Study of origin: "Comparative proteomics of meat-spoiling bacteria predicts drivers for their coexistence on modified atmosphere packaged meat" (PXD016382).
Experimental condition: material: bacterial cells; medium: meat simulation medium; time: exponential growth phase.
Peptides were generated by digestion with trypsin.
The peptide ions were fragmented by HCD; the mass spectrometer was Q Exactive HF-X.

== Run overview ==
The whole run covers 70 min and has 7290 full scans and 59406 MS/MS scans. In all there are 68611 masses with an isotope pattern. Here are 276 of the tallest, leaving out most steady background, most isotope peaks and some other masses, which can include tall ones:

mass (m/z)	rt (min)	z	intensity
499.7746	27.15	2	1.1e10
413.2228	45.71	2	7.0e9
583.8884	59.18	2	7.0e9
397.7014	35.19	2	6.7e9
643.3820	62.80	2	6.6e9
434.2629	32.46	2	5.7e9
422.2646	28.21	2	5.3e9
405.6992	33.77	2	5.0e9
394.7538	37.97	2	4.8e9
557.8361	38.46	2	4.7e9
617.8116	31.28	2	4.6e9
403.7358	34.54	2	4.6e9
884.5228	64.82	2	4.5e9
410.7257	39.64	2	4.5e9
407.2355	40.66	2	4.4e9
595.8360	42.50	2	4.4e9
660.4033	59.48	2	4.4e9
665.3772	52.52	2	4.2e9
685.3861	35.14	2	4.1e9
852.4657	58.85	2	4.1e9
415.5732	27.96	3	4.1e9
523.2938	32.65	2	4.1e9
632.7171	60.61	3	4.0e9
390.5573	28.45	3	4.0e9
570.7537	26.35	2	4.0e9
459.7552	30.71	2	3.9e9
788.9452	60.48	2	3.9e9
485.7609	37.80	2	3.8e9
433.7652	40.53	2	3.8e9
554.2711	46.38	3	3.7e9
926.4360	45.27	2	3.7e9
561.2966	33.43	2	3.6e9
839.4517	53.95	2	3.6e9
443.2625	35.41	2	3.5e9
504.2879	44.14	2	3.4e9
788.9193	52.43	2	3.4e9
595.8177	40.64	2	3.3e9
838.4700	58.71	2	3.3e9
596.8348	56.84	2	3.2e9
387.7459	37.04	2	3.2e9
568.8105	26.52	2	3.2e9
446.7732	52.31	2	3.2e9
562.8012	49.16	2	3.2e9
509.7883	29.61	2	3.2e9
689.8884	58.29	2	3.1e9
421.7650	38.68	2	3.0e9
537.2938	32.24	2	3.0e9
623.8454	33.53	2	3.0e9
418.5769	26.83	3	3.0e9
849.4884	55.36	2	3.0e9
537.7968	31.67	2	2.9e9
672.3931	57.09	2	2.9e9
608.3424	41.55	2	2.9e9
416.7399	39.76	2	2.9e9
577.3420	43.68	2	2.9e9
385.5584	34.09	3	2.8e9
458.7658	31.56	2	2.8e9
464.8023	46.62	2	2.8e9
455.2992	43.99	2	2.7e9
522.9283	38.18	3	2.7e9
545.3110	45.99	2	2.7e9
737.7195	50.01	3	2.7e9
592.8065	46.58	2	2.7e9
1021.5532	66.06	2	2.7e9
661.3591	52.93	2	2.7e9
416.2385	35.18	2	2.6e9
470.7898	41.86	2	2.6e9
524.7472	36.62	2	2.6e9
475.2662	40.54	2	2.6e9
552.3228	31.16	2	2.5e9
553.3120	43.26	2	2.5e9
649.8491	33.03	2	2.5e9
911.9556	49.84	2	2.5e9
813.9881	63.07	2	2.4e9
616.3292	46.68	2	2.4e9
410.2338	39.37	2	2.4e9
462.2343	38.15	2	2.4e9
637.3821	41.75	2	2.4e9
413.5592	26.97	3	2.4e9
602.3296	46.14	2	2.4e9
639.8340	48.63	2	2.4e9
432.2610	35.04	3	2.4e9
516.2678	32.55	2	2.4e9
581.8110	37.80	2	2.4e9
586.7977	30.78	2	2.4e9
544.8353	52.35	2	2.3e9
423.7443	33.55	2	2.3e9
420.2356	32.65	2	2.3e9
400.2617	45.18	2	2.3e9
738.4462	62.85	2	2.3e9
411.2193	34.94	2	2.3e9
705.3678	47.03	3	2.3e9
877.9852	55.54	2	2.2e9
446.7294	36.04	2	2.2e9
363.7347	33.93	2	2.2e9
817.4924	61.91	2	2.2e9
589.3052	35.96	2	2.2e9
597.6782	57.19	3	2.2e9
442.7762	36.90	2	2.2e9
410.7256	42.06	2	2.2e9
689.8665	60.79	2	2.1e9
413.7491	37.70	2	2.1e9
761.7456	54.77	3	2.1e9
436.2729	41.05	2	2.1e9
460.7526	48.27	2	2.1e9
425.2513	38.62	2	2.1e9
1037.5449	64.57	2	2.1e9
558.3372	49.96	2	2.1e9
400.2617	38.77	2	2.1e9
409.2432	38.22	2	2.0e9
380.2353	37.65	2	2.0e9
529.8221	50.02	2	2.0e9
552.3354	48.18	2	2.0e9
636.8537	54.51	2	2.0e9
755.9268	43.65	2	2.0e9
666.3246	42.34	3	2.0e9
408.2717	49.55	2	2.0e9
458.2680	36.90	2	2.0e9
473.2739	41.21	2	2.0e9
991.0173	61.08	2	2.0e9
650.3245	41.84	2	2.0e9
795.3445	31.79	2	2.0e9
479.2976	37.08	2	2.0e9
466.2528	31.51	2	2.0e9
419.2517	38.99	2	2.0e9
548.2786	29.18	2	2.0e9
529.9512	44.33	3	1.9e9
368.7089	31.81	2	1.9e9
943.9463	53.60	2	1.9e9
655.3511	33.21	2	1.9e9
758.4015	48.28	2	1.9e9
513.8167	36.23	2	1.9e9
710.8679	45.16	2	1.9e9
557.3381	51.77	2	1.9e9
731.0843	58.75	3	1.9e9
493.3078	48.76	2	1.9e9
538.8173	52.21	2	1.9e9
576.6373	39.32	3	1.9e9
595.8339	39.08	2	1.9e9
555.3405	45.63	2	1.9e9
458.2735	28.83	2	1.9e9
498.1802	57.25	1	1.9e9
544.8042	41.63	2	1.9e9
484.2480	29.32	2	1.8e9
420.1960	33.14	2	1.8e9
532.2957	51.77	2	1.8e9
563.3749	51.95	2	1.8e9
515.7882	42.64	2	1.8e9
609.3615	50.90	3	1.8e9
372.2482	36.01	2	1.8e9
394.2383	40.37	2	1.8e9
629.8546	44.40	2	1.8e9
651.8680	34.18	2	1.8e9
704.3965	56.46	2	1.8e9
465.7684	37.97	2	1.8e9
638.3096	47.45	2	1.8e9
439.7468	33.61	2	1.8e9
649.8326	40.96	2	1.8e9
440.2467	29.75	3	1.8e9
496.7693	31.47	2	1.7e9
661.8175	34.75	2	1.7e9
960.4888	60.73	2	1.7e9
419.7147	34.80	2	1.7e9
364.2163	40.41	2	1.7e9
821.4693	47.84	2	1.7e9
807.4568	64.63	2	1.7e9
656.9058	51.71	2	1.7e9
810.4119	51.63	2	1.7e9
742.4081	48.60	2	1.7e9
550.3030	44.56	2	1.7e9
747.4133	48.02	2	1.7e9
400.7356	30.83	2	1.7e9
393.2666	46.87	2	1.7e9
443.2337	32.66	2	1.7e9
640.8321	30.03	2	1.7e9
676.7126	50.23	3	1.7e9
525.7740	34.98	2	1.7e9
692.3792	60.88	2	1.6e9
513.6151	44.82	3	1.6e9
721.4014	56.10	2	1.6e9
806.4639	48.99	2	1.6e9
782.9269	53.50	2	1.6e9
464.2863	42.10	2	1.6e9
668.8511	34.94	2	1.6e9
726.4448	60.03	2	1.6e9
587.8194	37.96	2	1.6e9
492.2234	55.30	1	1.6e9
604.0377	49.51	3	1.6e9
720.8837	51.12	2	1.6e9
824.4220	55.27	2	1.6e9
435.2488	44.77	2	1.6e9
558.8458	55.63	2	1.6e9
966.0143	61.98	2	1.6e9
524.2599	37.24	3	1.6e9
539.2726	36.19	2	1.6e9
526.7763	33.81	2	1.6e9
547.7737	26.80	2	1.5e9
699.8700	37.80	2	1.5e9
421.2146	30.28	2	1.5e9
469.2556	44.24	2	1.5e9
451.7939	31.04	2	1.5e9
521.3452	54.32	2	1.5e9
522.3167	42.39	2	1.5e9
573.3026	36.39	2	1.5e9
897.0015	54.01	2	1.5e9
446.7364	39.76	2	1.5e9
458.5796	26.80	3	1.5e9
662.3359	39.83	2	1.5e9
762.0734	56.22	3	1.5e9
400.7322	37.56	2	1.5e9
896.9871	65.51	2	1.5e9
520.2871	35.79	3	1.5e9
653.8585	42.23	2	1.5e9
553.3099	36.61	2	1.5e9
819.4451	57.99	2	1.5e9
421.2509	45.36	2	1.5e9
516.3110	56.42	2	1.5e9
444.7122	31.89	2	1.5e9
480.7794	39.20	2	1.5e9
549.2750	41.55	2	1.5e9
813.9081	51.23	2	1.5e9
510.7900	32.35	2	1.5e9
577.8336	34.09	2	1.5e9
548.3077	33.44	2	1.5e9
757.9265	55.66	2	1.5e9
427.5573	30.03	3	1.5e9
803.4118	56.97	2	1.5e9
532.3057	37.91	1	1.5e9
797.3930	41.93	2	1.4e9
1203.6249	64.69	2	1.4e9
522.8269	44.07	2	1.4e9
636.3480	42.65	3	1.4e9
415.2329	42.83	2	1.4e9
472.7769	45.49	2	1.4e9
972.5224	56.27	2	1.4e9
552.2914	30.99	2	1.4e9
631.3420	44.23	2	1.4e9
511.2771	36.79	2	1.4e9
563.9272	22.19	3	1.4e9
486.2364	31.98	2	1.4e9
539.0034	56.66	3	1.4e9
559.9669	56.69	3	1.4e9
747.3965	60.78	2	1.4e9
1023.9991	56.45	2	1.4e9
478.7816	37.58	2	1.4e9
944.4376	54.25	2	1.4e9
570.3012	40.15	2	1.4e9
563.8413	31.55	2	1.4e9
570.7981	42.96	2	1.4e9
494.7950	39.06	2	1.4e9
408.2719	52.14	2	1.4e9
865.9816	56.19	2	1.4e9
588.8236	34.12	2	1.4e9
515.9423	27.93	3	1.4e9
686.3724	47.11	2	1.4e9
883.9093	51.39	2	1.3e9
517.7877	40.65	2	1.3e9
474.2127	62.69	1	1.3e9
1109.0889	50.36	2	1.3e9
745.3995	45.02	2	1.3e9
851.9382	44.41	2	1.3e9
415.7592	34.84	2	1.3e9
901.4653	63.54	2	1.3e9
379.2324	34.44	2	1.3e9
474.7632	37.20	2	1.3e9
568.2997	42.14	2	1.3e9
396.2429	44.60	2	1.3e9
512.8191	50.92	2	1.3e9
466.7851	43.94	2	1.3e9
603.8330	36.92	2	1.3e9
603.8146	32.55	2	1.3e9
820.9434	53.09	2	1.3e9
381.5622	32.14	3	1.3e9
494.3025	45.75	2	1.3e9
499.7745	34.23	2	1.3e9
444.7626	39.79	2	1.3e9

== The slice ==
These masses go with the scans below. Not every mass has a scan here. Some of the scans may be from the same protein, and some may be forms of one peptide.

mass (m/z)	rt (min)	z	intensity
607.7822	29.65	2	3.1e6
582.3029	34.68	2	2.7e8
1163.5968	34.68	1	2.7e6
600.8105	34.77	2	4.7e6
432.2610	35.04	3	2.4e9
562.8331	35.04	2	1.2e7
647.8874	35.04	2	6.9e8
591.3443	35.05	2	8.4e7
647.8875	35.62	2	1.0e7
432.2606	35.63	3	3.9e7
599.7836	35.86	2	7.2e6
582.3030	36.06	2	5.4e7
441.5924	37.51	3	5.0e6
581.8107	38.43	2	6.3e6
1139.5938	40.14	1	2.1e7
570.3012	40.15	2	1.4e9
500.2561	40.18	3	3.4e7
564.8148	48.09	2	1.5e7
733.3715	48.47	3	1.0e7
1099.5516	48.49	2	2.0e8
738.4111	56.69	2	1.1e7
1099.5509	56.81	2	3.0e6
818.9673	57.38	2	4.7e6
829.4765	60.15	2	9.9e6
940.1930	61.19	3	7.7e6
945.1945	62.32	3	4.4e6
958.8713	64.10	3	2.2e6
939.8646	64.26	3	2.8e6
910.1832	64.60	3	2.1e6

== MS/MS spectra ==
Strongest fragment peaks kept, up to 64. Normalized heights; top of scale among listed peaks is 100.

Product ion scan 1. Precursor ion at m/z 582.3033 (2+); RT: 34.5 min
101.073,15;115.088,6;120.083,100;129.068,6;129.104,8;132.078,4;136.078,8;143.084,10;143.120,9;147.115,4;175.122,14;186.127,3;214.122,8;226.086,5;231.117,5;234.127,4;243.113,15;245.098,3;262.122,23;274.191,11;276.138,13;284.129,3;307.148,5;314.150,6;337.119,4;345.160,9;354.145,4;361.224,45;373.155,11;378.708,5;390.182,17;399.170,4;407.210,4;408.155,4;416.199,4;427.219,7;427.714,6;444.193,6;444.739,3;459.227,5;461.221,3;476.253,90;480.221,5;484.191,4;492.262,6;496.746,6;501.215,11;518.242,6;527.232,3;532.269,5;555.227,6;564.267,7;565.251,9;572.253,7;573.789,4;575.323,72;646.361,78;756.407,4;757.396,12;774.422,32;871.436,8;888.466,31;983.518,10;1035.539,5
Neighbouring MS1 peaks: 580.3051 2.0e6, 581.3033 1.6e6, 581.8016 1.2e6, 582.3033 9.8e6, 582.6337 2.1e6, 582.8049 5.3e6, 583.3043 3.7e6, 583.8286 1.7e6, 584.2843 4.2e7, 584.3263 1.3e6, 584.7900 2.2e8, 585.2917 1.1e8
Top hit: GAFNQAVN[Deamidated]SVR [near certain, 99%]
Ion assignments:
120.083 immonium F
476.253 y4
646.361 y6
575.323 y5
361.224 y3
774.422 y7
888.466 y8
262.122 int(FN)
390.182 b4
101.073 a2
243.113 int(NQ)
175.122 y1
276.138 b3
757.396 y7-NH3
501.215 b5-NH3
373.155 b4-NH3
274.191 y2
871.436 y8-NH3
572.253 b6-NH3
129.068 b2
518.242 b5
314.150 int(NQA)
378.708 y7-H2O++
459.227 y4-NH3
1035.539 y9
234.127 int(FN-CO)
573.789 prec-NH3++
756.407 y7-H2O
461.221 int(AFNQ)
444.739 y8++

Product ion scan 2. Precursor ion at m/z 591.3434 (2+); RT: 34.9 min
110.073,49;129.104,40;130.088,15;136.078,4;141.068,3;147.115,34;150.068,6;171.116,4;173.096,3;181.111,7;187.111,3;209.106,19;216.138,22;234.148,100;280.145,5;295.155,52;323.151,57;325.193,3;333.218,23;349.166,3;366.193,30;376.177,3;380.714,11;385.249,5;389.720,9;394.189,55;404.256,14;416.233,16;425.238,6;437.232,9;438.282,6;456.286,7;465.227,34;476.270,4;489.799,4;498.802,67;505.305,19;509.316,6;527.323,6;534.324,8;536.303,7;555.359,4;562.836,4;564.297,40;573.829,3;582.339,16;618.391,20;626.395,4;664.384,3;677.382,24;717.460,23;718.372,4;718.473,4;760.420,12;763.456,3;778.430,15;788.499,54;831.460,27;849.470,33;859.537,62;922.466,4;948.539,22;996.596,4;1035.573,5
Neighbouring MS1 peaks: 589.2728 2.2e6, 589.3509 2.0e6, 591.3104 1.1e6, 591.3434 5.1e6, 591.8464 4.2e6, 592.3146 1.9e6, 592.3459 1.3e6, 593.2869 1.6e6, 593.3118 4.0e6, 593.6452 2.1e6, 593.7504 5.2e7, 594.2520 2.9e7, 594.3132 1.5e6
Top hit: GGAHAAVITAVSK [near certain, 99%]
Ion assignments:
234.148 y2
498.802 y10++
859.537 y9
323.151 b4
394.189 b5
788.499 y8
295.155 a4
110.073 immonium H
129.104 y1-H2O
564.297 b7
465.227 b6
147.115 y1
849.470 b10
366.193 a5
831.460 b10-H2O
677.382 b8
333.218 y3
717.460 y7
216.138 y2-H2O
948.539 b11
618.391 y6
209.106 int(AH)
505.305 y5
416.233 b10-H2O++
582.339 prec-H2O++
778.430 b9
130.088 y1-NH3
404.256 y4
760.420 b9-H2O
380.714 b9-H2O++
437.232 a6
389.720 b9++
534.324 y11++
536.303 a7
181.111 int(AH-CO)
425.238 b10++
1035.573 b12
280.145 int(AHA)
385.249 int(AVIT)
489.799 y10-H2O++
171.116 int(AV)
996.596 y10
562.836 y12++
187.111 int(VS)
173.096 int(TA)
376.177 b5-H2O

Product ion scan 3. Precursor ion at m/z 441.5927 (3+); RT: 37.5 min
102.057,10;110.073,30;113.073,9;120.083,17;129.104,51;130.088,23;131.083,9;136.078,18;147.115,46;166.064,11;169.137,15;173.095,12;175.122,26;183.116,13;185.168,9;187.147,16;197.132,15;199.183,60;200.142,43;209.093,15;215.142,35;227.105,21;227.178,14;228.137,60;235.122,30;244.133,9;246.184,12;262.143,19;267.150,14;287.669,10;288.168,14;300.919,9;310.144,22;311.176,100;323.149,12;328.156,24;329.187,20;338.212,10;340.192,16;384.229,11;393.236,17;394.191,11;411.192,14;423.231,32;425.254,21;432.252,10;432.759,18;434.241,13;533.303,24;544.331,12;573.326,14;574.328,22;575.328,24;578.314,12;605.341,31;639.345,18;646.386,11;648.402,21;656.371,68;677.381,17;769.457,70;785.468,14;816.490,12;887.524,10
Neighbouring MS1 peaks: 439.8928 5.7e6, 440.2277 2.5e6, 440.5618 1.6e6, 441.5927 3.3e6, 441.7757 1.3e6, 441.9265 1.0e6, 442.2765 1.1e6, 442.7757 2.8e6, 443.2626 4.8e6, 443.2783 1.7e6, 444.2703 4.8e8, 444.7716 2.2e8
Top hit: LGGAHAAVITAVS[Formyl]K [very likely, 90%]
Ion assignments:
228.137 b3
129.104 y1-H2O
147.115 y1
200.142 a3
605.341 y13++
110.073 immonium H
533.303 y5
130.088 y1-NH3
262.143 y2
677.381 b8
578.314 b7
816.490 y8
323.149 int(GGAH)
646.386 y6
887.524 y9
432.252 y4
244.133 y2-H2O

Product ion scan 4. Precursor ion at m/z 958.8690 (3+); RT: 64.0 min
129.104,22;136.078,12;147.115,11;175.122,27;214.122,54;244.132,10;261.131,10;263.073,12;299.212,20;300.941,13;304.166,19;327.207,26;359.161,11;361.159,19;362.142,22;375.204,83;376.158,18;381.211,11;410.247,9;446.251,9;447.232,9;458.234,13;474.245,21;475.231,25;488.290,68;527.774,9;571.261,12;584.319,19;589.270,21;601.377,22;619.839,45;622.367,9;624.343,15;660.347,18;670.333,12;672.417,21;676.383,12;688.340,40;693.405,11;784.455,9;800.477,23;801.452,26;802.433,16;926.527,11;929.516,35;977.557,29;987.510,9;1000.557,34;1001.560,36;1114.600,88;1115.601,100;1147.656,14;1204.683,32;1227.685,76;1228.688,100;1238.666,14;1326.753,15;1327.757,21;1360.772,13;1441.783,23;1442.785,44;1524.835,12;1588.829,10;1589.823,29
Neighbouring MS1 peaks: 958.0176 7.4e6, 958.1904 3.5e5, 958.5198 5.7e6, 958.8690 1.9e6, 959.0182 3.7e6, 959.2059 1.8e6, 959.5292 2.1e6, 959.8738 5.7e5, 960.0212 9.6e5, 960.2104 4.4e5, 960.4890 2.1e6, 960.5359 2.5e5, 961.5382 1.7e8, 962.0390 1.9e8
Top hit: [Carbamidomethyl]-VSDVKPGQWLAIYGVGGLGNLALQYAK [likely, 70%]; something else [long shot, 30%]
Ion assignments:
619.839 b11++
1204.683 y12
977.557 y9
129.104 a1
584.319 b10++
1147.656 y11
1238.666 b11
458.234 b4
1360.772 y14
676.383 b12++
136.078 immonium Y
359.161 b3
381.211 y3
693.405 y6
147.115 y1
244.132 b2
527.774 b9++
622.367 y5

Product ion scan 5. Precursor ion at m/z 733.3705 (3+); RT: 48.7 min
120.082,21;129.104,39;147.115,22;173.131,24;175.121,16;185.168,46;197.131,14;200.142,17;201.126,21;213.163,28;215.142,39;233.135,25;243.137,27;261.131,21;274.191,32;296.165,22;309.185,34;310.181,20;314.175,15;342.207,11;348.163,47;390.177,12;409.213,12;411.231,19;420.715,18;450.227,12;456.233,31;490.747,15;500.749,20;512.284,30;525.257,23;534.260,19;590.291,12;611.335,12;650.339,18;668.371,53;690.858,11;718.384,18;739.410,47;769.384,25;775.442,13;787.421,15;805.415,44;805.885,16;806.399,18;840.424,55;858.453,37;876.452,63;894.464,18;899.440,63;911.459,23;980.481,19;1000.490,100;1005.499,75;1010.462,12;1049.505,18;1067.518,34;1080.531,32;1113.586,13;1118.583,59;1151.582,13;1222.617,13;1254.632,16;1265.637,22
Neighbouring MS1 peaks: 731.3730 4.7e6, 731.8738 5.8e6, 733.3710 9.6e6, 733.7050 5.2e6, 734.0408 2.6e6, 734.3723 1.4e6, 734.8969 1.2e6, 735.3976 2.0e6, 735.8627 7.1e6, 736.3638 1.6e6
Top hit: VPEGLDSAAASSITC[Carbamidomethyl]AGVTTYK [near certain, 99%]
Ion assignments:
1000.490 y9
899.440 y8
840.424 b9
668.371 y6
739.410 y7
129.104 y1-H2O
1067.518 b12-H2O
512.284 y4
769.384 b8
911.459 b10
147.115 y1
500.749 y9++
310.181 y2
411.231 y3
980.481 b11-H2O
197.131 b2
1113.586 y10
450.227 y8++

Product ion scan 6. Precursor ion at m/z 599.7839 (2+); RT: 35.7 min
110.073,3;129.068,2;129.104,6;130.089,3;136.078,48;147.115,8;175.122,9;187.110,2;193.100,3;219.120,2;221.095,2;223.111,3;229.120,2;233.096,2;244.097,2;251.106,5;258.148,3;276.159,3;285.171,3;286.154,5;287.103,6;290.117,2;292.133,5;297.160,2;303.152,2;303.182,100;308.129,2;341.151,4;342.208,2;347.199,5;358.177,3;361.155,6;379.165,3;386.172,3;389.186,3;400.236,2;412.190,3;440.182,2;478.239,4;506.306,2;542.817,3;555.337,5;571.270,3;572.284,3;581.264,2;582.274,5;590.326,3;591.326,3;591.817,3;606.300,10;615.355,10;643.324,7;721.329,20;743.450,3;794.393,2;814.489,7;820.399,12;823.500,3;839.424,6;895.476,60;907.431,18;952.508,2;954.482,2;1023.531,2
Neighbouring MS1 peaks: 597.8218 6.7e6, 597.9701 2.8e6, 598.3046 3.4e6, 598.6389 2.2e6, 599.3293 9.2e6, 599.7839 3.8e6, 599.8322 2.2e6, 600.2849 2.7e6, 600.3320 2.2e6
Top hit: AGYSVDGAMAEK [near certain, 99%]
Ion assignments:
136.078 immonium Y
721.329 b8
907.431 y9
820.399 y8
606.300 y6
147.115 y1
129.104 y1-H2O
361.155 b4-H2O
347.199 y3
292.133 b3
478.239 b5
130.089 y1-NH3
379.165 b4
276.159 y2
258.148 y2-H2O
308.129 int(GYS)
129.068 b2
244.097 int(DGA)
290.117 int(GYS-H2O)

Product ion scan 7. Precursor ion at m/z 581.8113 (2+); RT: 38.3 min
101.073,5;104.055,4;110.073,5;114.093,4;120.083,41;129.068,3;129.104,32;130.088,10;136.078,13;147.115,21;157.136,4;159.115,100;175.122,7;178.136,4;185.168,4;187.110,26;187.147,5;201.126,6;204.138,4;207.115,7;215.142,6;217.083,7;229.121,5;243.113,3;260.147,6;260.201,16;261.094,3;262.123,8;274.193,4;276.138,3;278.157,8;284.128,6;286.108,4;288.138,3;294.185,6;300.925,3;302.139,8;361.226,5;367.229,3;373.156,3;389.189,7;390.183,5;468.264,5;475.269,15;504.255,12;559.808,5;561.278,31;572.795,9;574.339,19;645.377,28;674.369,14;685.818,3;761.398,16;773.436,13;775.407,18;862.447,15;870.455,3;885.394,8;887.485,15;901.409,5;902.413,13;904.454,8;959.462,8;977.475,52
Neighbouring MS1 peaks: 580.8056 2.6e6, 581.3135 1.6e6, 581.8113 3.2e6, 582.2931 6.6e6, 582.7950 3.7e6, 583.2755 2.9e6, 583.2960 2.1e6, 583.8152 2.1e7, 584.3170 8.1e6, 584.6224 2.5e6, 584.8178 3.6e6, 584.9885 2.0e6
Against scan 1, the neutral mass is about 0.98 Da lighter. Shared peaks include that scan's b2, b3, b4, y1, y2 and y3. Moved by the same mass: scan 1's y4 to 475.269, y5 to 574.339, y6 to 645.377, y7 to 773.436, y8 to 887.485.
Top hit: GAFNQAVNSVR [near certain, 99%]
Ion assignments:
120.083 immonium F
645.377 y6
574.339 y5
475.269 y4
887.485 y8
773.436 y7
175.122 y1
101.073 a2
390.183 b4
361.226 y3
274.193 y2
870.455 y8-NH3
276.138 b3
373.156 b4-NH3
129.068 b2

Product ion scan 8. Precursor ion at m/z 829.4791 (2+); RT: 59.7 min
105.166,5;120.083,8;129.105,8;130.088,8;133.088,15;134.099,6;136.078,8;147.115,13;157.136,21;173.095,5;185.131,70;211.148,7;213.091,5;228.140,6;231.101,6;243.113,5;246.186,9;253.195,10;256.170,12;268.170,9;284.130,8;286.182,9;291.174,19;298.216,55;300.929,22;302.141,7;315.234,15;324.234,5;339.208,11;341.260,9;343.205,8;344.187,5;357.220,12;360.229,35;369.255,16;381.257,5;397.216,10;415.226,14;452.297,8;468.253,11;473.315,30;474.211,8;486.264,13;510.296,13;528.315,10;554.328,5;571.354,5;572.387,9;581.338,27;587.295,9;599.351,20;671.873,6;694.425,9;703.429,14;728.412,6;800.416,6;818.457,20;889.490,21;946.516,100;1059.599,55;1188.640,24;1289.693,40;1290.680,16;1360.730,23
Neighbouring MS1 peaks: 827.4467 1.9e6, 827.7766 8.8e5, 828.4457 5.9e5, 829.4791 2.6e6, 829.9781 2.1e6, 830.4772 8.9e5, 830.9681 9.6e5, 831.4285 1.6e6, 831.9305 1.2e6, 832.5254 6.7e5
Top hit: LALATELGADMVINVK [near certain, 99%]
Ion assignments:
946.516 y9
185.131 b2
298.216 b3
1059.599 y10
1289.693 y12
360.229 y3
473.315 y4
581.338 b6-H2O
1188.640 y11
1360.730 y13
889.490 y8
157.136 a2
818.457 y7
599.351 b6
369.255 b4
703.429 y6
415.226 int(LATE)
147.115 y1
256.170 int(ALA)
357.220 int(ALAT)
268.170 int(LAT-H2O)
572.387 y5
694.425 b7-H2O
341.260 a4
246.186 y2
286.182 int(LAT)
130.088 y1-NH3
284.130 int(ATE-H2O)
452.297 b5-H2O
343.205 y3-NH3
129.105 y1-H2O
302.141 int(ATE)
228.140 int(IN)
231.101 int(TE)
671.873 y13-H2O++
728.412 y14-H2O++
173.095 int(AT)
571.354 a6
213.091 int(TE-H2O)
344.187 int(TEL)

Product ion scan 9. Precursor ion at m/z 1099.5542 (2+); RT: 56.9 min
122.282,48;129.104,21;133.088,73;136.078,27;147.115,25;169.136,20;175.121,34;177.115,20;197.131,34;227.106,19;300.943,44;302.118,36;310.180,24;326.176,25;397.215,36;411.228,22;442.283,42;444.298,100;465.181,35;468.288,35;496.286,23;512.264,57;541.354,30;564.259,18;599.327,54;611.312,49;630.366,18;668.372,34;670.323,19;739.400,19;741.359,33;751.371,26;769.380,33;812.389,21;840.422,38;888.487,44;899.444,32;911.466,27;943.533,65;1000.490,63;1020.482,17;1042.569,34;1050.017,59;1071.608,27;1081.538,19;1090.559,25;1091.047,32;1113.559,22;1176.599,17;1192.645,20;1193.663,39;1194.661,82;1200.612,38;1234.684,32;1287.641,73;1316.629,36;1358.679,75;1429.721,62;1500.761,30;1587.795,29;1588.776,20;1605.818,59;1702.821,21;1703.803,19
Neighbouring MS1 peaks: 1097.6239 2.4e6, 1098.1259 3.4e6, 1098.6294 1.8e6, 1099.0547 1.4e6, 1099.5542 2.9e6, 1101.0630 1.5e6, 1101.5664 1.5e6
The same neutral mass as scan 5, at another charge, but 8 min later. The peaks in common include that scan's b9, b10, y1, y2, y3, y6, y8 and y9.
Top hit: VPEGLDSAAASSITC[Carbamidomethyl]AGVTTYK [near certain, 99%]
Ion assignments:
1358.679 y13
1287.641 y12
1000.490 y9
1429.721 y14
1050.017 y21++
611.312 b6
1200.612 y11
840.422 b9
397.215 int(PEGL)
468.288 a5
668.372 y6
197.131 b2
769.380 b8
899.444 y8
1091.047 prec-NH3++
1500.761 y15
1587.795 y16
136.078 immonium Y
911.466 b10
751.371 b8-H2O
326.176 b3
147.115 y1
310.180 y2
496.286 b5
411.228 y3
1702.821 y17
129.104 y1-H2O
169.136 a2
227.106 int(PE)

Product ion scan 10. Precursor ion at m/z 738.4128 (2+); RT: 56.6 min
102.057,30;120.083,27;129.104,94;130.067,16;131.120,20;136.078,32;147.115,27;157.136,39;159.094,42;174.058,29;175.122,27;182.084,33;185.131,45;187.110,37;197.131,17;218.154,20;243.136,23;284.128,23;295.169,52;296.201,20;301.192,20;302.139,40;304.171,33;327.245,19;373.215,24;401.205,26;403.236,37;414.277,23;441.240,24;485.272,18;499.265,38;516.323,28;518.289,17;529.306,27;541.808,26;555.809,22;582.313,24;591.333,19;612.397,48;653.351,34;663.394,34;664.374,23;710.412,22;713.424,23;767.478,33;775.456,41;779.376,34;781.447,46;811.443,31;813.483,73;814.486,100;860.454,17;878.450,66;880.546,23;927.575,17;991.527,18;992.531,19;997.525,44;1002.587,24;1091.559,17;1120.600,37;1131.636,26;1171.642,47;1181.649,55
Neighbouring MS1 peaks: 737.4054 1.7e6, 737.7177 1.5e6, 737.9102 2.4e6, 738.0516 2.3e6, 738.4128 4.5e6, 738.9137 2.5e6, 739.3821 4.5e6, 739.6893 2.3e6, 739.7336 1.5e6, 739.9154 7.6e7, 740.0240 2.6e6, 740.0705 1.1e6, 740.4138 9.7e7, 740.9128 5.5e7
Top hit: VSDVKPGQWLAIY [likely, 70%]; VSDVKPGQWIAIY [long shot, 30%]
Ion assignments for the leading candidate:
1181.649 b11
295.169 y2
997.525 b9
159.094 immonium W
302.139 b3
499.265 b9++
187.110 b2
653.351 int(PGQWLA)
182.084 y1
136.078 immonium Y
811.443 b8
529.306 b5
401.205 b4
582.313 int(PGQWL)
373.215 a4
284.128 b3-H2O
555.809 b10++
591.333 b11++

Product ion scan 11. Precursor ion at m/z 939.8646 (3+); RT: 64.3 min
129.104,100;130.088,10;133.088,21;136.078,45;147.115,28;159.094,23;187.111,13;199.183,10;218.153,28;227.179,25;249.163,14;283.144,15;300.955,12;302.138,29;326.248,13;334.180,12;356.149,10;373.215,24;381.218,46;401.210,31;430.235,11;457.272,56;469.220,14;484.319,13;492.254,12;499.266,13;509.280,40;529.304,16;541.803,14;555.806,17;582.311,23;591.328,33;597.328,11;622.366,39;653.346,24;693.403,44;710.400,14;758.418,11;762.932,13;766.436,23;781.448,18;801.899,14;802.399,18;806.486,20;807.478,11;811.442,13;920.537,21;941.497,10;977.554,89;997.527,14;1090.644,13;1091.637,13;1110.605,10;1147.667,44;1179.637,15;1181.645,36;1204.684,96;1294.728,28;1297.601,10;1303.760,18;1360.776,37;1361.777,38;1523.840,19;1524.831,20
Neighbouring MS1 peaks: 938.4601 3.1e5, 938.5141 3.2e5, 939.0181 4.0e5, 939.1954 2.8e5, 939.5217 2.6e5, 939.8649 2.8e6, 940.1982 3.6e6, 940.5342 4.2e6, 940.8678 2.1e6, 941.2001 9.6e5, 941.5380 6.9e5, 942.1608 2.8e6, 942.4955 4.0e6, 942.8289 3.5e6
Top hit: VSDVKPGQWLAIYGVGGLGNLALQYAK [near certain, 99%]
Ion assignments:
129.104 y1-H2O
1204.684 y12
977.554 y9
381.218 y3
136.078 immonium Y
693.403 y6
1147.667 y11
509.280 y4
622.366 y5
1361.777 y14 iso1
1360.776 y14
1181.645 b11
591.328 b11++
401.210 b4
302.138 b3
147.115 y1
1294.728 b12
218.153 y2
373.215 a4
653.346 int(PGQWLA)
159.094 immonium W
582.311 int(PGQWL)
920.537 y8
806.486 y7
1524.831 y15 iso1
1523.840 y15
1303.760 y13
555.806 b10++
529.304 b5
283.144 int(PGQ)
997.527 b9
1091.637 y10 iso1
811.442 b8
499.266 b9++
1090.644 y10
187.111 b2
334.180 int(IYG)
492.254 y4-NH3
430.235 int(SDVK)
1110.605 b10
130.088 y1-NH3

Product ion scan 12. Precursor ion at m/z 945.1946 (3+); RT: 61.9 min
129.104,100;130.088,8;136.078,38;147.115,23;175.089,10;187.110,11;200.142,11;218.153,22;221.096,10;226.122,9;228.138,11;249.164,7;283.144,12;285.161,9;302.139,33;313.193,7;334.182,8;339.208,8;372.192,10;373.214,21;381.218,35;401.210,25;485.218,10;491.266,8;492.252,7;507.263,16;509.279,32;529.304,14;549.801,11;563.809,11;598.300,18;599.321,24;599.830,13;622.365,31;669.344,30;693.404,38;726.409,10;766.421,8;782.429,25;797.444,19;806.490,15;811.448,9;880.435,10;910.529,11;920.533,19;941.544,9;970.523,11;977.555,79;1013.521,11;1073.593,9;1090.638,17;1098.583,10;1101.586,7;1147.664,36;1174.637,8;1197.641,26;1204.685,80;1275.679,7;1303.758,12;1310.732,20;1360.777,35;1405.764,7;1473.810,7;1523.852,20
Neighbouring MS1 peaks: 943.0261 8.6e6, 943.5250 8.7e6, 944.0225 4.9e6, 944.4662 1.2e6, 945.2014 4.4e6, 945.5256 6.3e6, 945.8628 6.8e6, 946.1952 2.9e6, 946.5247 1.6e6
Compared with scan 11, the neutral mass is about 15.99 Da heavier. The peaks in common include scan 11's y8, y9, y10, y11, y12, y13, y14 and y15. Shifted by that mass, divided by the ion's charge: scan 11's b9 to 1013.521, b9++ to 507.263, b10++ to 563.809, b11 to 1197.641, b11++ to 599.321.
Top hit: VSDVKPGQW[Oxidation]LAIYGVGGLGNLALQYAK [likely, 70%]; something else [long shot, 30%]
Ion assignments:
129.104 y1-H2O
1204.685 y12
977.555 y9
136.078 immonium Y
693.404 y6
1147.664 y11
381.218 y3
1360.777 y14
302.139 b3
509.279 y4
622.365 y5
669.344 int(PGQW[Oxidation]LA)
1197.641 b11
401.210 b4
599.321 b11++
147.115 y1
218.153 y2
373.214 a4
1523.852 y15
1310.732 b12
920.533 y8
1090.638 y10
507.263 b9++
806.490 y7
529.304 b5
283.144 int(PGQ)
1303.758 y13
228.138 int(NL)
563.809 b10++
200.142 y2-H2O
187.110 b2
1013.521 b9
485.218 int(PGQW[Oxidation])
221.096 int(YG)
811.448 b8
285.161 int(LGN)
130.088 y1-NH3
491.266 y4-H2O
334.182 int(IYG)
492.252 y4-NH3
313.193 int(ALQ)

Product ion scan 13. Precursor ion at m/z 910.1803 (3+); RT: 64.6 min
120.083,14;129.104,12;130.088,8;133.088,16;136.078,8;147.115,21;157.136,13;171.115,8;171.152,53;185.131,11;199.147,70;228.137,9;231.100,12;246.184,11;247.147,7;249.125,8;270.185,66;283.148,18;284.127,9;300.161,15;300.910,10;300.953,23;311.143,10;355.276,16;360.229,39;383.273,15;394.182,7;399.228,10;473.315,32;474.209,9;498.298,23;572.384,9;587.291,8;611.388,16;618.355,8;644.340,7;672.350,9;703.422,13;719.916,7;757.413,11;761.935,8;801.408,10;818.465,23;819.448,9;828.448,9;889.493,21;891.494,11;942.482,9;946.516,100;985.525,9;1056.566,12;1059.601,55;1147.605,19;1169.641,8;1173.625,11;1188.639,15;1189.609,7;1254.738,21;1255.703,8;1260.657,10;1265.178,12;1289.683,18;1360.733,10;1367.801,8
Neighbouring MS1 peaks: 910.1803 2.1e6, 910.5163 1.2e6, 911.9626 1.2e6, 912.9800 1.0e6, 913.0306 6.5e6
Top hit: VVAIDISDEKLALATELGADMVINVK at M+1 [near certain, 99%]
Ion assignments:
946.516 y9
199.147 b2
270.185 b3
1059.601 y10
171.152 a2
360.229 y3
473.315 y4
818.465 y7
498.298 b5
889.493 y8
147.115 y1
1289.683 y12
355.276 a4
611.388 b6
300.161 int(AID)
1188.639 y11
383.273 b4
157.136 int(AI-CO)
703.422 y6
129.104 y1-H2O
231.100 int(TE)
185.131 int(AI)
246.184 y2
399.228 int(VAID)
1360.733 y13
572.384 y5
942.482 b9
672.350 y13-NH3++
228.137 int(IN)
761.935 b15-NH3++
171.115 int(VA)
1367.801 b13
130.088 y1-NH3
719.916 b14++

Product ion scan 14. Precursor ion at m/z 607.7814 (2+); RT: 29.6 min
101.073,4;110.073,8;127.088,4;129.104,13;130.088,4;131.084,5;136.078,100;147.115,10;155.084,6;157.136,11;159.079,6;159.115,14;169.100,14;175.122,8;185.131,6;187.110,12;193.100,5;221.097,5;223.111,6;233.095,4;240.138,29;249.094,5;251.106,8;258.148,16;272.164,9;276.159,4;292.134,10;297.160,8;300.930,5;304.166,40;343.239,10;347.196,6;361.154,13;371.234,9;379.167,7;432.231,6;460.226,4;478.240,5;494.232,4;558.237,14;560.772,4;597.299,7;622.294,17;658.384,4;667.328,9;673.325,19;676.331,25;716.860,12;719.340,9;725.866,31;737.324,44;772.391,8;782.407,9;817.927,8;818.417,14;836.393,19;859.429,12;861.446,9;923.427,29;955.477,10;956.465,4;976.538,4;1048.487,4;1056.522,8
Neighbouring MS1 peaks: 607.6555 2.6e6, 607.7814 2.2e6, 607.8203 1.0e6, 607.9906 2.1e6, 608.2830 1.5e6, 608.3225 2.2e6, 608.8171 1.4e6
Relative to scan 6, this peptide measures about 15.99 Da heavier. Recurring here: that scan's b3, b4, b5, y1, y2 and y3. Shifted by that mass: scan 6's y6 to 622.294, y8 to 836.393, y9 to 923.427.
Top hit: AGYSVDGAM[Oxidation]AEK [near certain, 99%]
Ion assignments:
136.078 immonium Y
737.324 y7
923.427 y9
673.325 y7-CH4SO
836.393 y8
622.294 y6
258.148 y2-H2O
129.104 y1-H2O
361.154 b4-H2O
859.429 y9-CH4SO
147.115 y1
292.134 b3
772.391 y8-CH4SO
379.167 b4
347.196 y3
478.240 b5
130.088 y1-NH3
460.226 b5-H2O
494.232 y4
276.159 y2
101.073 a2

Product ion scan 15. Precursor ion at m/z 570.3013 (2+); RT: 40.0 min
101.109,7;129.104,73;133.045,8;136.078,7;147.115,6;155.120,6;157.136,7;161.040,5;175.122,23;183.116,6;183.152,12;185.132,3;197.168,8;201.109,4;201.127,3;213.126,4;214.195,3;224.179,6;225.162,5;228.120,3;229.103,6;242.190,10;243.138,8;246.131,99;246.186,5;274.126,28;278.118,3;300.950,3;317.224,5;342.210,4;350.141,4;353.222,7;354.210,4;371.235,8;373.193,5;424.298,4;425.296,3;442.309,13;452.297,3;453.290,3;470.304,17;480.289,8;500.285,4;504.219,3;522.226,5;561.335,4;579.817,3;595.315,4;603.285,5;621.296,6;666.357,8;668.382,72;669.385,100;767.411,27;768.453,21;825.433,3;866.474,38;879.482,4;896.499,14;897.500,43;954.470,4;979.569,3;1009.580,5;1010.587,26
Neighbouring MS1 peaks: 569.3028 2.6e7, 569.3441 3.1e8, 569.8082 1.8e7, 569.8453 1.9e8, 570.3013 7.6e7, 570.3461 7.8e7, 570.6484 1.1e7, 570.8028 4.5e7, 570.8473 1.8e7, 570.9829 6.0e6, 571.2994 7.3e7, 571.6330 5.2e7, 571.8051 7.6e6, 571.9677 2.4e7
Top hit: C[Carbamidomethyl]IVTADYAVK [near certain, 99%]
Ion assignments:
246.131 a2
129.104 y1-H2O
866.474 y8
274.126 b2
767.411 y7
133.045 a1
666.357 y6
480.289 y4
101.109 immonium K
136.078 immonium Y
147.115 y1
317.224 y3
373.193 b3
246.186 y2
595.315 y5
350.141 int(ADY)
979.569 y9
Likely co-fragmented peptide: KLEVPAPIDR/2 at m/z 569.34, with y1 175.122, b2 242.190, b3 371.235, b4 470.304, y6 668.382, y8 896.499, y9 1009.580

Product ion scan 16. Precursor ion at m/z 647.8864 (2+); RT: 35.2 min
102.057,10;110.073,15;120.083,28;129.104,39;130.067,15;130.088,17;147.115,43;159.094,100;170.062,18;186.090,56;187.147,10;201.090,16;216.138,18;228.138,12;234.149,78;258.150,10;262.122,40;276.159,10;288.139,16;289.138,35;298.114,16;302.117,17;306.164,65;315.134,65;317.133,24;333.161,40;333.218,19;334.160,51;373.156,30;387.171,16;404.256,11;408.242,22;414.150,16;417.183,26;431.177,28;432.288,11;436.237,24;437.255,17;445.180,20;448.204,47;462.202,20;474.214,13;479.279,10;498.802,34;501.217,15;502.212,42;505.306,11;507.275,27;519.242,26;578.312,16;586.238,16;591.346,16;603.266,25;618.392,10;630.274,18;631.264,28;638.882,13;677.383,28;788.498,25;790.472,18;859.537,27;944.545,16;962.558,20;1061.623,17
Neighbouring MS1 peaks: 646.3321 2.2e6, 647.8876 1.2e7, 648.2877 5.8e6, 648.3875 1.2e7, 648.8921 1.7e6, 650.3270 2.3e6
Against scan 3, the neutral mass is about 28.00 Da lighter. Recurring here: scan 3's b3, b7, b8 and y1. Shifted by that mass: that scan's y2 to 234.149, y4 to 404.256, y5 to 505.306, y6 to 618.392, y8 to 788.498.
Top hit: LGGAHAAVITAVSK [near certain, 99%]
Ion assignments:
234.149 y2
186.090 int(GGA)
147.115 y1
129.104 y1-H2O
498.802 y10++
677.383 b8
859.537 y9
507.275 b6
788.498 y8
436.237 b5
408.242 a5
962.558 b11
333.218 y3
790.472 b9
216.138 y2-H2O
1061.623 b12
130.088 y1-NH3
437.255 b10-H2O++
578.312 b7
591.346 y13++
944.545 b11-H2O
110.073 immonium H
638.882 prec-H2O++
228.138 b3
505.306 y5
404.256 y4
479.279 a6
618.392 y6
258.150 int(AVS)

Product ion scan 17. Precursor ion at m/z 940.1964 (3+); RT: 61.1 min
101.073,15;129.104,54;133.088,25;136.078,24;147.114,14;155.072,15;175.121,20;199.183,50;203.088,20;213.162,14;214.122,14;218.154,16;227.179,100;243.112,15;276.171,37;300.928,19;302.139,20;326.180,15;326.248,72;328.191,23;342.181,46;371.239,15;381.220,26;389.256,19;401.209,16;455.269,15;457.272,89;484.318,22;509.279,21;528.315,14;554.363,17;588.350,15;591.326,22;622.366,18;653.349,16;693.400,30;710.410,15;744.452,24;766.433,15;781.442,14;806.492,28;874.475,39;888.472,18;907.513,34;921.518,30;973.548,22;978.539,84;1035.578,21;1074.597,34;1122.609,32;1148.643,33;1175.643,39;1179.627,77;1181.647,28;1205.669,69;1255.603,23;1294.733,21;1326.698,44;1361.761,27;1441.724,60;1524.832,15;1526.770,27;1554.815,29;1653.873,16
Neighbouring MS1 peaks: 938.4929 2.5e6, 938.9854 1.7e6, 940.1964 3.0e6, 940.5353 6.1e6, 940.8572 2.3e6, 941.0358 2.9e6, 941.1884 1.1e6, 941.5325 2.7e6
Relative to scan 11, the neutral mass is about 1.00 Da heavier. Shared peaks include that scan's b12, y1, y2, y3, y4, y5, y6 and y7. Moved by the same mass: scan 11's y8 to 921.518, y9 to 978.539, y11 to 1148.643, y12 to 1205.669, y14 to 1361.761.
Top hit: VSDVKPGQWLAIYGVGGLGN[Deamidated]LALQYAK [near certain, 99%]
Ion assignments:
978.539 y9
1205.669 y12
129.104 y1-H2O
1074.597 y10-NH3
1148.643 y11
693.400 y6
921.518 y8
1181.647 b11
806.492 y7
1361.761 y14
381.220 y3
136.078 immonium Y
591.326 b11++
1294.733 b12
509.279 y4
302.139 b3
622.366 y5
218.154 y2
653.349 int(PGQWLA)
401.209 b4
1653.873 b16-NH3
1524.832 y15
101.073 immonium Q
214.122 int(GVG)
147.114 y1

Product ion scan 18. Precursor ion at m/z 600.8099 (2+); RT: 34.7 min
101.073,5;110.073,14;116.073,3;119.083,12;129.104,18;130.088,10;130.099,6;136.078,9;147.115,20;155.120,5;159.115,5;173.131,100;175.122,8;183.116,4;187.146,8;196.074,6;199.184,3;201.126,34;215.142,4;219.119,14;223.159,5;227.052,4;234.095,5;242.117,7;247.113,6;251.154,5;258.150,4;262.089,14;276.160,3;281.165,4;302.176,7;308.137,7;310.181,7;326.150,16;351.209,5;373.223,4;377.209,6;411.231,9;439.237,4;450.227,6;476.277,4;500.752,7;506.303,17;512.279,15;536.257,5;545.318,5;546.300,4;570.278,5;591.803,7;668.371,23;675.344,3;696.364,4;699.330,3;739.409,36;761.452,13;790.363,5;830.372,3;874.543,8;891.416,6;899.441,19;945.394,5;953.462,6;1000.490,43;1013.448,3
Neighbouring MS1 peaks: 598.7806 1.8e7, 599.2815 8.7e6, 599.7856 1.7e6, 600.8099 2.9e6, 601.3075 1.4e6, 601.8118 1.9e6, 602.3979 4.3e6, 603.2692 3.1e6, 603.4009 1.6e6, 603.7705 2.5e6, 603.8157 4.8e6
Against scan 5, this peptide measures about 997.48 Da lighter. The peaks in common include that scan's y3, y4, y6, y7, y8, y8++, y9 and y9++.
Top hit: SITC[Carbamidomethyl]AGVTTYK [near certain, 99%]
Ion assignments:
173.131 a2
1000.490 y9
739.409 y7
201.126 b2
668.371 y6
147.115 y1
899.441 y8
129.104 y1-H2O
512.279 y4
262.089 int(TC[Carbamidomethyl])
130.088 y1-NH3
136.078 immonium Y
411.231 y3
187.146 int(IT-CO)
500.752 y9++
310.181 y2
302.176 b3
591.803 prec-H2O++
450.227 y8++
234.095 int(TC[Carbamidomethyl]-CO)
258.150 int(GVT)
215.142 int(IT)
183.116 b2-H2O

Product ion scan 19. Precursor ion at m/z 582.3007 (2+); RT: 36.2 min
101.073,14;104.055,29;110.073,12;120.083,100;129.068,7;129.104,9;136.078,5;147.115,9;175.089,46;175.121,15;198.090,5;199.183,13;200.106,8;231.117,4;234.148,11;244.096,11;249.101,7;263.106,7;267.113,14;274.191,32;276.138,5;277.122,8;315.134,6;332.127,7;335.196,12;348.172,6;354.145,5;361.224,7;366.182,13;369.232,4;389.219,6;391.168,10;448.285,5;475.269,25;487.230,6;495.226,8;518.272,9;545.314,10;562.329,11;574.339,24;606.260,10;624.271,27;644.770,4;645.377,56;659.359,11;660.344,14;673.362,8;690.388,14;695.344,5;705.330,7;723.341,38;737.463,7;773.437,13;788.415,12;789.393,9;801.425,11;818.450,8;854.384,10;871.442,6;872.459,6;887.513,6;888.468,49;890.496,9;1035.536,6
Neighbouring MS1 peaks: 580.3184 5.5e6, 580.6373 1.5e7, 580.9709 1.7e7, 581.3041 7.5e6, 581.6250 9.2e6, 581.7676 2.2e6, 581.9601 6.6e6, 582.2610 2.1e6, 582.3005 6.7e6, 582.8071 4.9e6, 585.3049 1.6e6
The same precursor as scan 1, but 2 min later. A modification may sit on another residue here, which would move the fragments between the two sites. Recurring here: that scan's b2, b3, y1, y2, y3, y8 and y9.
Top hit: GAFN[Deamidated]QAVNSVR [near certain, 99%]
Ion assignments:
120.083 immonium F
645.377 y6
888.468 y8
274.191 y2
475.269 y4
574.339 y5
175.121 y1
101.073 a2
773.437 y7
244.096 int(N[Deamidated]Q)
391.168 b4
518.272 y9++
200.106 int(QA)
361.224 y3
129.068 b2
263.106 int(FN[Deamidated])
1035.536 y9
871.442 y8-NH3
315.134 int(N[Deamidated]QA)
276.138 b3

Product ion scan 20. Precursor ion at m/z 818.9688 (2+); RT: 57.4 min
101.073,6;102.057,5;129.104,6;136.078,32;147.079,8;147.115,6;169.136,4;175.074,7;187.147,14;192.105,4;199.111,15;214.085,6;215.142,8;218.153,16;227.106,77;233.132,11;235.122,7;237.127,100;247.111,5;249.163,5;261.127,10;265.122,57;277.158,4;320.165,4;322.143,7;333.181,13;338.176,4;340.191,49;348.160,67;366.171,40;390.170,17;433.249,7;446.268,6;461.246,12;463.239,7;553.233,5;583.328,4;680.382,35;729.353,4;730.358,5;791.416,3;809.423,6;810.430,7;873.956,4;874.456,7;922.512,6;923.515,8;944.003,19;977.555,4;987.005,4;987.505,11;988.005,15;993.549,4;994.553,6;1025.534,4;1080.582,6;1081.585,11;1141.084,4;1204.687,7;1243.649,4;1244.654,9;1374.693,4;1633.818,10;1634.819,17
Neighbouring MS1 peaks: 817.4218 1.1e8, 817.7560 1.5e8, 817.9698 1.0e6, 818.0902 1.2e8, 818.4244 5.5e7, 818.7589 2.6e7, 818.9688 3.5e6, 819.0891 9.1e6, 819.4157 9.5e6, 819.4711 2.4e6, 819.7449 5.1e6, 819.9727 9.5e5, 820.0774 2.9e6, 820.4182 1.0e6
Top hit: IYGVGGLGNLALQYAK [toss-up, 45%]; something else [toss-up, 55%]
Ion assignments:
136.078 immonium Y
218.153 y2
433.249 b4
1204.687 y12
147.115 y1
101.073 immonium Q
129.104 y1-H2O
249.163 a2
977.555 y9
277.158 b2

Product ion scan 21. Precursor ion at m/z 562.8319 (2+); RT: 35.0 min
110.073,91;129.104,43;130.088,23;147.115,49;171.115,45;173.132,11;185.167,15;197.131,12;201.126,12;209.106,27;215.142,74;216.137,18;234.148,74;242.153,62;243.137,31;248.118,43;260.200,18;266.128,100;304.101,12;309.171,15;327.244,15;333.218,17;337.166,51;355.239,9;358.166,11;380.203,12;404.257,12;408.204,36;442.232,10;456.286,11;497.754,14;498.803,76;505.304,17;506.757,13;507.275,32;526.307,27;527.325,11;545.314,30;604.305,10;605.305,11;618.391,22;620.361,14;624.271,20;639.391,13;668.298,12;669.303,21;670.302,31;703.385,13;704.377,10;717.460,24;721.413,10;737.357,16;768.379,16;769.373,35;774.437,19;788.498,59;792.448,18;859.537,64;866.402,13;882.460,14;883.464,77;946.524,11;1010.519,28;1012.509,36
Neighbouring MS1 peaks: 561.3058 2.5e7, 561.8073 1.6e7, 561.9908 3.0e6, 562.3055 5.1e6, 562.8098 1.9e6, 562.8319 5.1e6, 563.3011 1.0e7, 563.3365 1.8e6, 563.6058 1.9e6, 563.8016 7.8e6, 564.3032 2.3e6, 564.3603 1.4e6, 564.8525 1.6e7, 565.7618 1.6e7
Relative to scan 2, this peptide measures about 57.02 Da lighter. The two peak together, so the shorter may have broken off the longer in the ion source. Shared peaks include scan 2's y3, y4, y5, y6, y7, y8, y9 and y10++. Moved by the same mass: scan 2's b4 to 266.128 (b3 here), b5 to 337.166 (b4 here), b6 to 408.204 (b5 here), b7 to 507.275 (b6 here), b8 to 620.361 (b7 here).
Top hit: GAHAAVITAVSK [near certain, 99%]
Ion assignments:
266.128 b3
110.073 immonium H
498.803 y10++
215.142 int(IT)
234.148 y2
859.537 y9
242.153 int(AAV)
788.498 y8
337.166 b4
147.115 y1
171.115 int(AV)
248.118 b3-H2O
129.104 y1-H2O
408.204 b5
507.275 b6
209.106 int(AH)
717.460 y7
130.088 y1-NH3
618.391 y6
774.437 b9-H2O
216.137 y2-H2O
792.448 b9
333.218 y3
505.304 y5
309.171 a4
620.361 b7
197.131 int(IT-H2O)
404.257 y4
721.413 b8
355.239 int(AAVI)

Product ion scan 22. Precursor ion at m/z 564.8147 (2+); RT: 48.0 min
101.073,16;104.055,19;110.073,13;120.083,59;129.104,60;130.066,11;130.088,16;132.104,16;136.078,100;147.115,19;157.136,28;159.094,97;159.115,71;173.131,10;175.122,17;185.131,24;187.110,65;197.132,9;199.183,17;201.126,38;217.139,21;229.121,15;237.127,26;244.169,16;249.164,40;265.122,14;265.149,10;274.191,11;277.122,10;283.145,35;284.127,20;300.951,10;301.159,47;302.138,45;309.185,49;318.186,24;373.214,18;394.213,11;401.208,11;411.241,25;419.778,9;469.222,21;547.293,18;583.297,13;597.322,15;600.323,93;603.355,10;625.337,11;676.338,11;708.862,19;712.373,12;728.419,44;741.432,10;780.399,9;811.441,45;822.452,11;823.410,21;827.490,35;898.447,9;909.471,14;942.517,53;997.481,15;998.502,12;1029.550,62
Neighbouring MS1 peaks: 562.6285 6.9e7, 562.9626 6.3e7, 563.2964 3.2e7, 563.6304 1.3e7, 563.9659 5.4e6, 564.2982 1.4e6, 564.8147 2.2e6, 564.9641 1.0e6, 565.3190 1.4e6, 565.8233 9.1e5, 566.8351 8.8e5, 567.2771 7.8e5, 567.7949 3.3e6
Compared with scan 11, this peptide measures about 1688.96 Da lighter. Shared peaks include scan 11's b2, b3, b4 and b8.
Top hit: VSDVKPGQWL [likely, 70%]; VSDVKPGQWI [long shot, 30%]
Ion assignments for the leading candidate:
159.094 immonium W
600.323 y5
159.115 a2
187.110 b2
1029.550 y9
942.517 y8
302.138 b3
811.441 b8
728.419 y6
283.145 int(PGQ)
827.490 y7
411.241 int(KPGQ)
318.186 y2
284.127 b3-H2O
373.214 a4
101.073 immonium Q
132.104 y1
583.297 y5-NH3
401.208 b4

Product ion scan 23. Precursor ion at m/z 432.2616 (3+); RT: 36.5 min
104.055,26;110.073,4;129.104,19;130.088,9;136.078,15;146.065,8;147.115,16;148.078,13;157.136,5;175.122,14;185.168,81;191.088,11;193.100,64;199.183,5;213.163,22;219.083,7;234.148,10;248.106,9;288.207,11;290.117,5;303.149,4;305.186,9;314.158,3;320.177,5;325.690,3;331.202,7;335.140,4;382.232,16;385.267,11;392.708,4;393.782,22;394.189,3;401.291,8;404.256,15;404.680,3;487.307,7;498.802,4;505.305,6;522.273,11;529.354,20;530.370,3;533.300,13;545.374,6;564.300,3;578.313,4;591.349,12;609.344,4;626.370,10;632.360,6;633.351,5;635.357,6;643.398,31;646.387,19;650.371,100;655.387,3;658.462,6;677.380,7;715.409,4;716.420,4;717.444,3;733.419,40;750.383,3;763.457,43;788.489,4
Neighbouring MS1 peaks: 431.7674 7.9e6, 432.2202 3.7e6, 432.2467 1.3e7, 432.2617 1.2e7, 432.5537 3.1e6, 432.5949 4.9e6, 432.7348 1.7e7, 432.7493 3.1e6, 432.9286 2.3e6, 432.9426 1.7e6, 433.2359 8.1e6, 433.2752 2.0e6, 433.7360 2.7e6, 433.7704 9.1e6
Same neutral mass as scan 16, at another charge. The peaks in common include scan 16's b7, b8, y1, y2, y4, y5, y10++ and y13++.
Top hit: LGGAHAAVITAVSK [very likely, 90%]
Ion assignments:
129.104 y1-H2O
147.115 y1
404.256 y4
591.349 y13++
234.148 y2
130.088 y1-NH3
677.380 b8
505.305 y5
498.802 y10++
110.073 immonium H
578.313 b7

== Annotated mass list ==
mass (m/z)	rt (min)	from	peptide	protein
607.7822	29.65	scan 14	AGYSVDGAM[Oxidation]AEK	adhP
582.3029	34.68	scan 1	GAFNQAVN[Deamidated]SVR	adhP
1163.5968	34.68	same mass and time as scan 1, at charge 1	GAFNQAVN[Deamidated]SVR	adhP
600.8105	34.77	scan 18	SITC[Carbamidomethyl]AGVTTYK	adhP
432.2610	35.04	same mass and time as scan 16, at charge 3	LGGAHAAVITAVSK	adhP
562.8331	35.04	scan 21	GAHAAVITAVSK	adhP
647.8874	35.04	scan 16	LGGAHAAVITAVSK	adhP
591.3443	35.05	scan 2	GGAHAAVITAVSK	adhP
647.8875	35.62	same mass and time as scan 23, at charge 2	LGGAHAAVITAVSK	adhP
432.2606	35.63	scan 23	LGGAHAAVITAVSK	adhP
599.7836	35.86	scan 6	AGYSVDGAMAEK	adhP
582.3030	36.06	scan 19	GAFN[Deamidated]QAVNSVR	adhP
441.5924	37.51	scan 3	LGGAHAAVITAVS[Formyl]K	adhP
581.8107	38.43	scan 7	GAFNQAVNSVR	adhP
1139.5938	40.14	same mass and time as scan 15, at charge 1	C[Carbamidomethyl]IVTADYAVK	adhP
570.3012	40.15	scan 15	C[Carbamidomethyl]IVTADYAVK	adhP
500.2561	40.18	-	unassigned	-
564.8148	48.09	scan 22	VSDVKPGQWL (I or L uncertain)	adhP
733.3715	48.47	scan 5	VPEGLDSAAASSITC[Carbamidomethyl]AGVTTYK	adhP
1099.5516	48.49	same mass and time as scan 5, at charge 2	VPEGLDSAAASSITC[Carbamidomethyl]AGVTTYK	adhP
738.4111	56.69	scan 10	VSDVKPGQWLAIY (I or L uncertain)	adhP
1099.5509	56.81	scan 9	VPEGLDSAAASSITC[Carbamidomethyl]AGVTTYK	adhP
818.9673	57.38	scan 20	IYGVGGLGNLALQYAK (only a guess)	adhP, if the peptide is right
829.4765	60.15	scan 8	LALATELGADMVINVK	adhP
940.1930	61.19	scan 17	VSDVKPGQWLAIYGVGGLGN[Deamidated]LALQYAK	adhP
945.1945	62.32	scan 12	VSDVKPGQW[Oxidation]LAIYGVGGLGNLALQYAK (uncertain)	adhP, if the peptide is right
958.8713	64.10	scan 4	[Carbamidomethyl]-VSDVKPGQWLAIYGVGGLGNLALQYAK (uncertain)	adhP, if the peptide is right
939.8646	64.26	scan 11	VSDVKPGQWLAIYGVGGLGNLALQYAK	adhP
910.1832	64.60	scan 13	VVAIDISDEKLALATELGADMVINVK at M+1	adhP

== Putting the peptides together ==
- Scans 1, 2, 3, 5, 6, 7, 8, 9, 10, 11, 13, 14, 15, 16, 17, 18, 19, 21, 22 and 23: 13 peptides of Alcohol dehydrogenase (adhP, A0A2X0PXZ1). These scans cover residues 111-154, 158-184, 191-216 and 228-252 of its 338 residues. Scans 4, 12 and 20 may belong here too.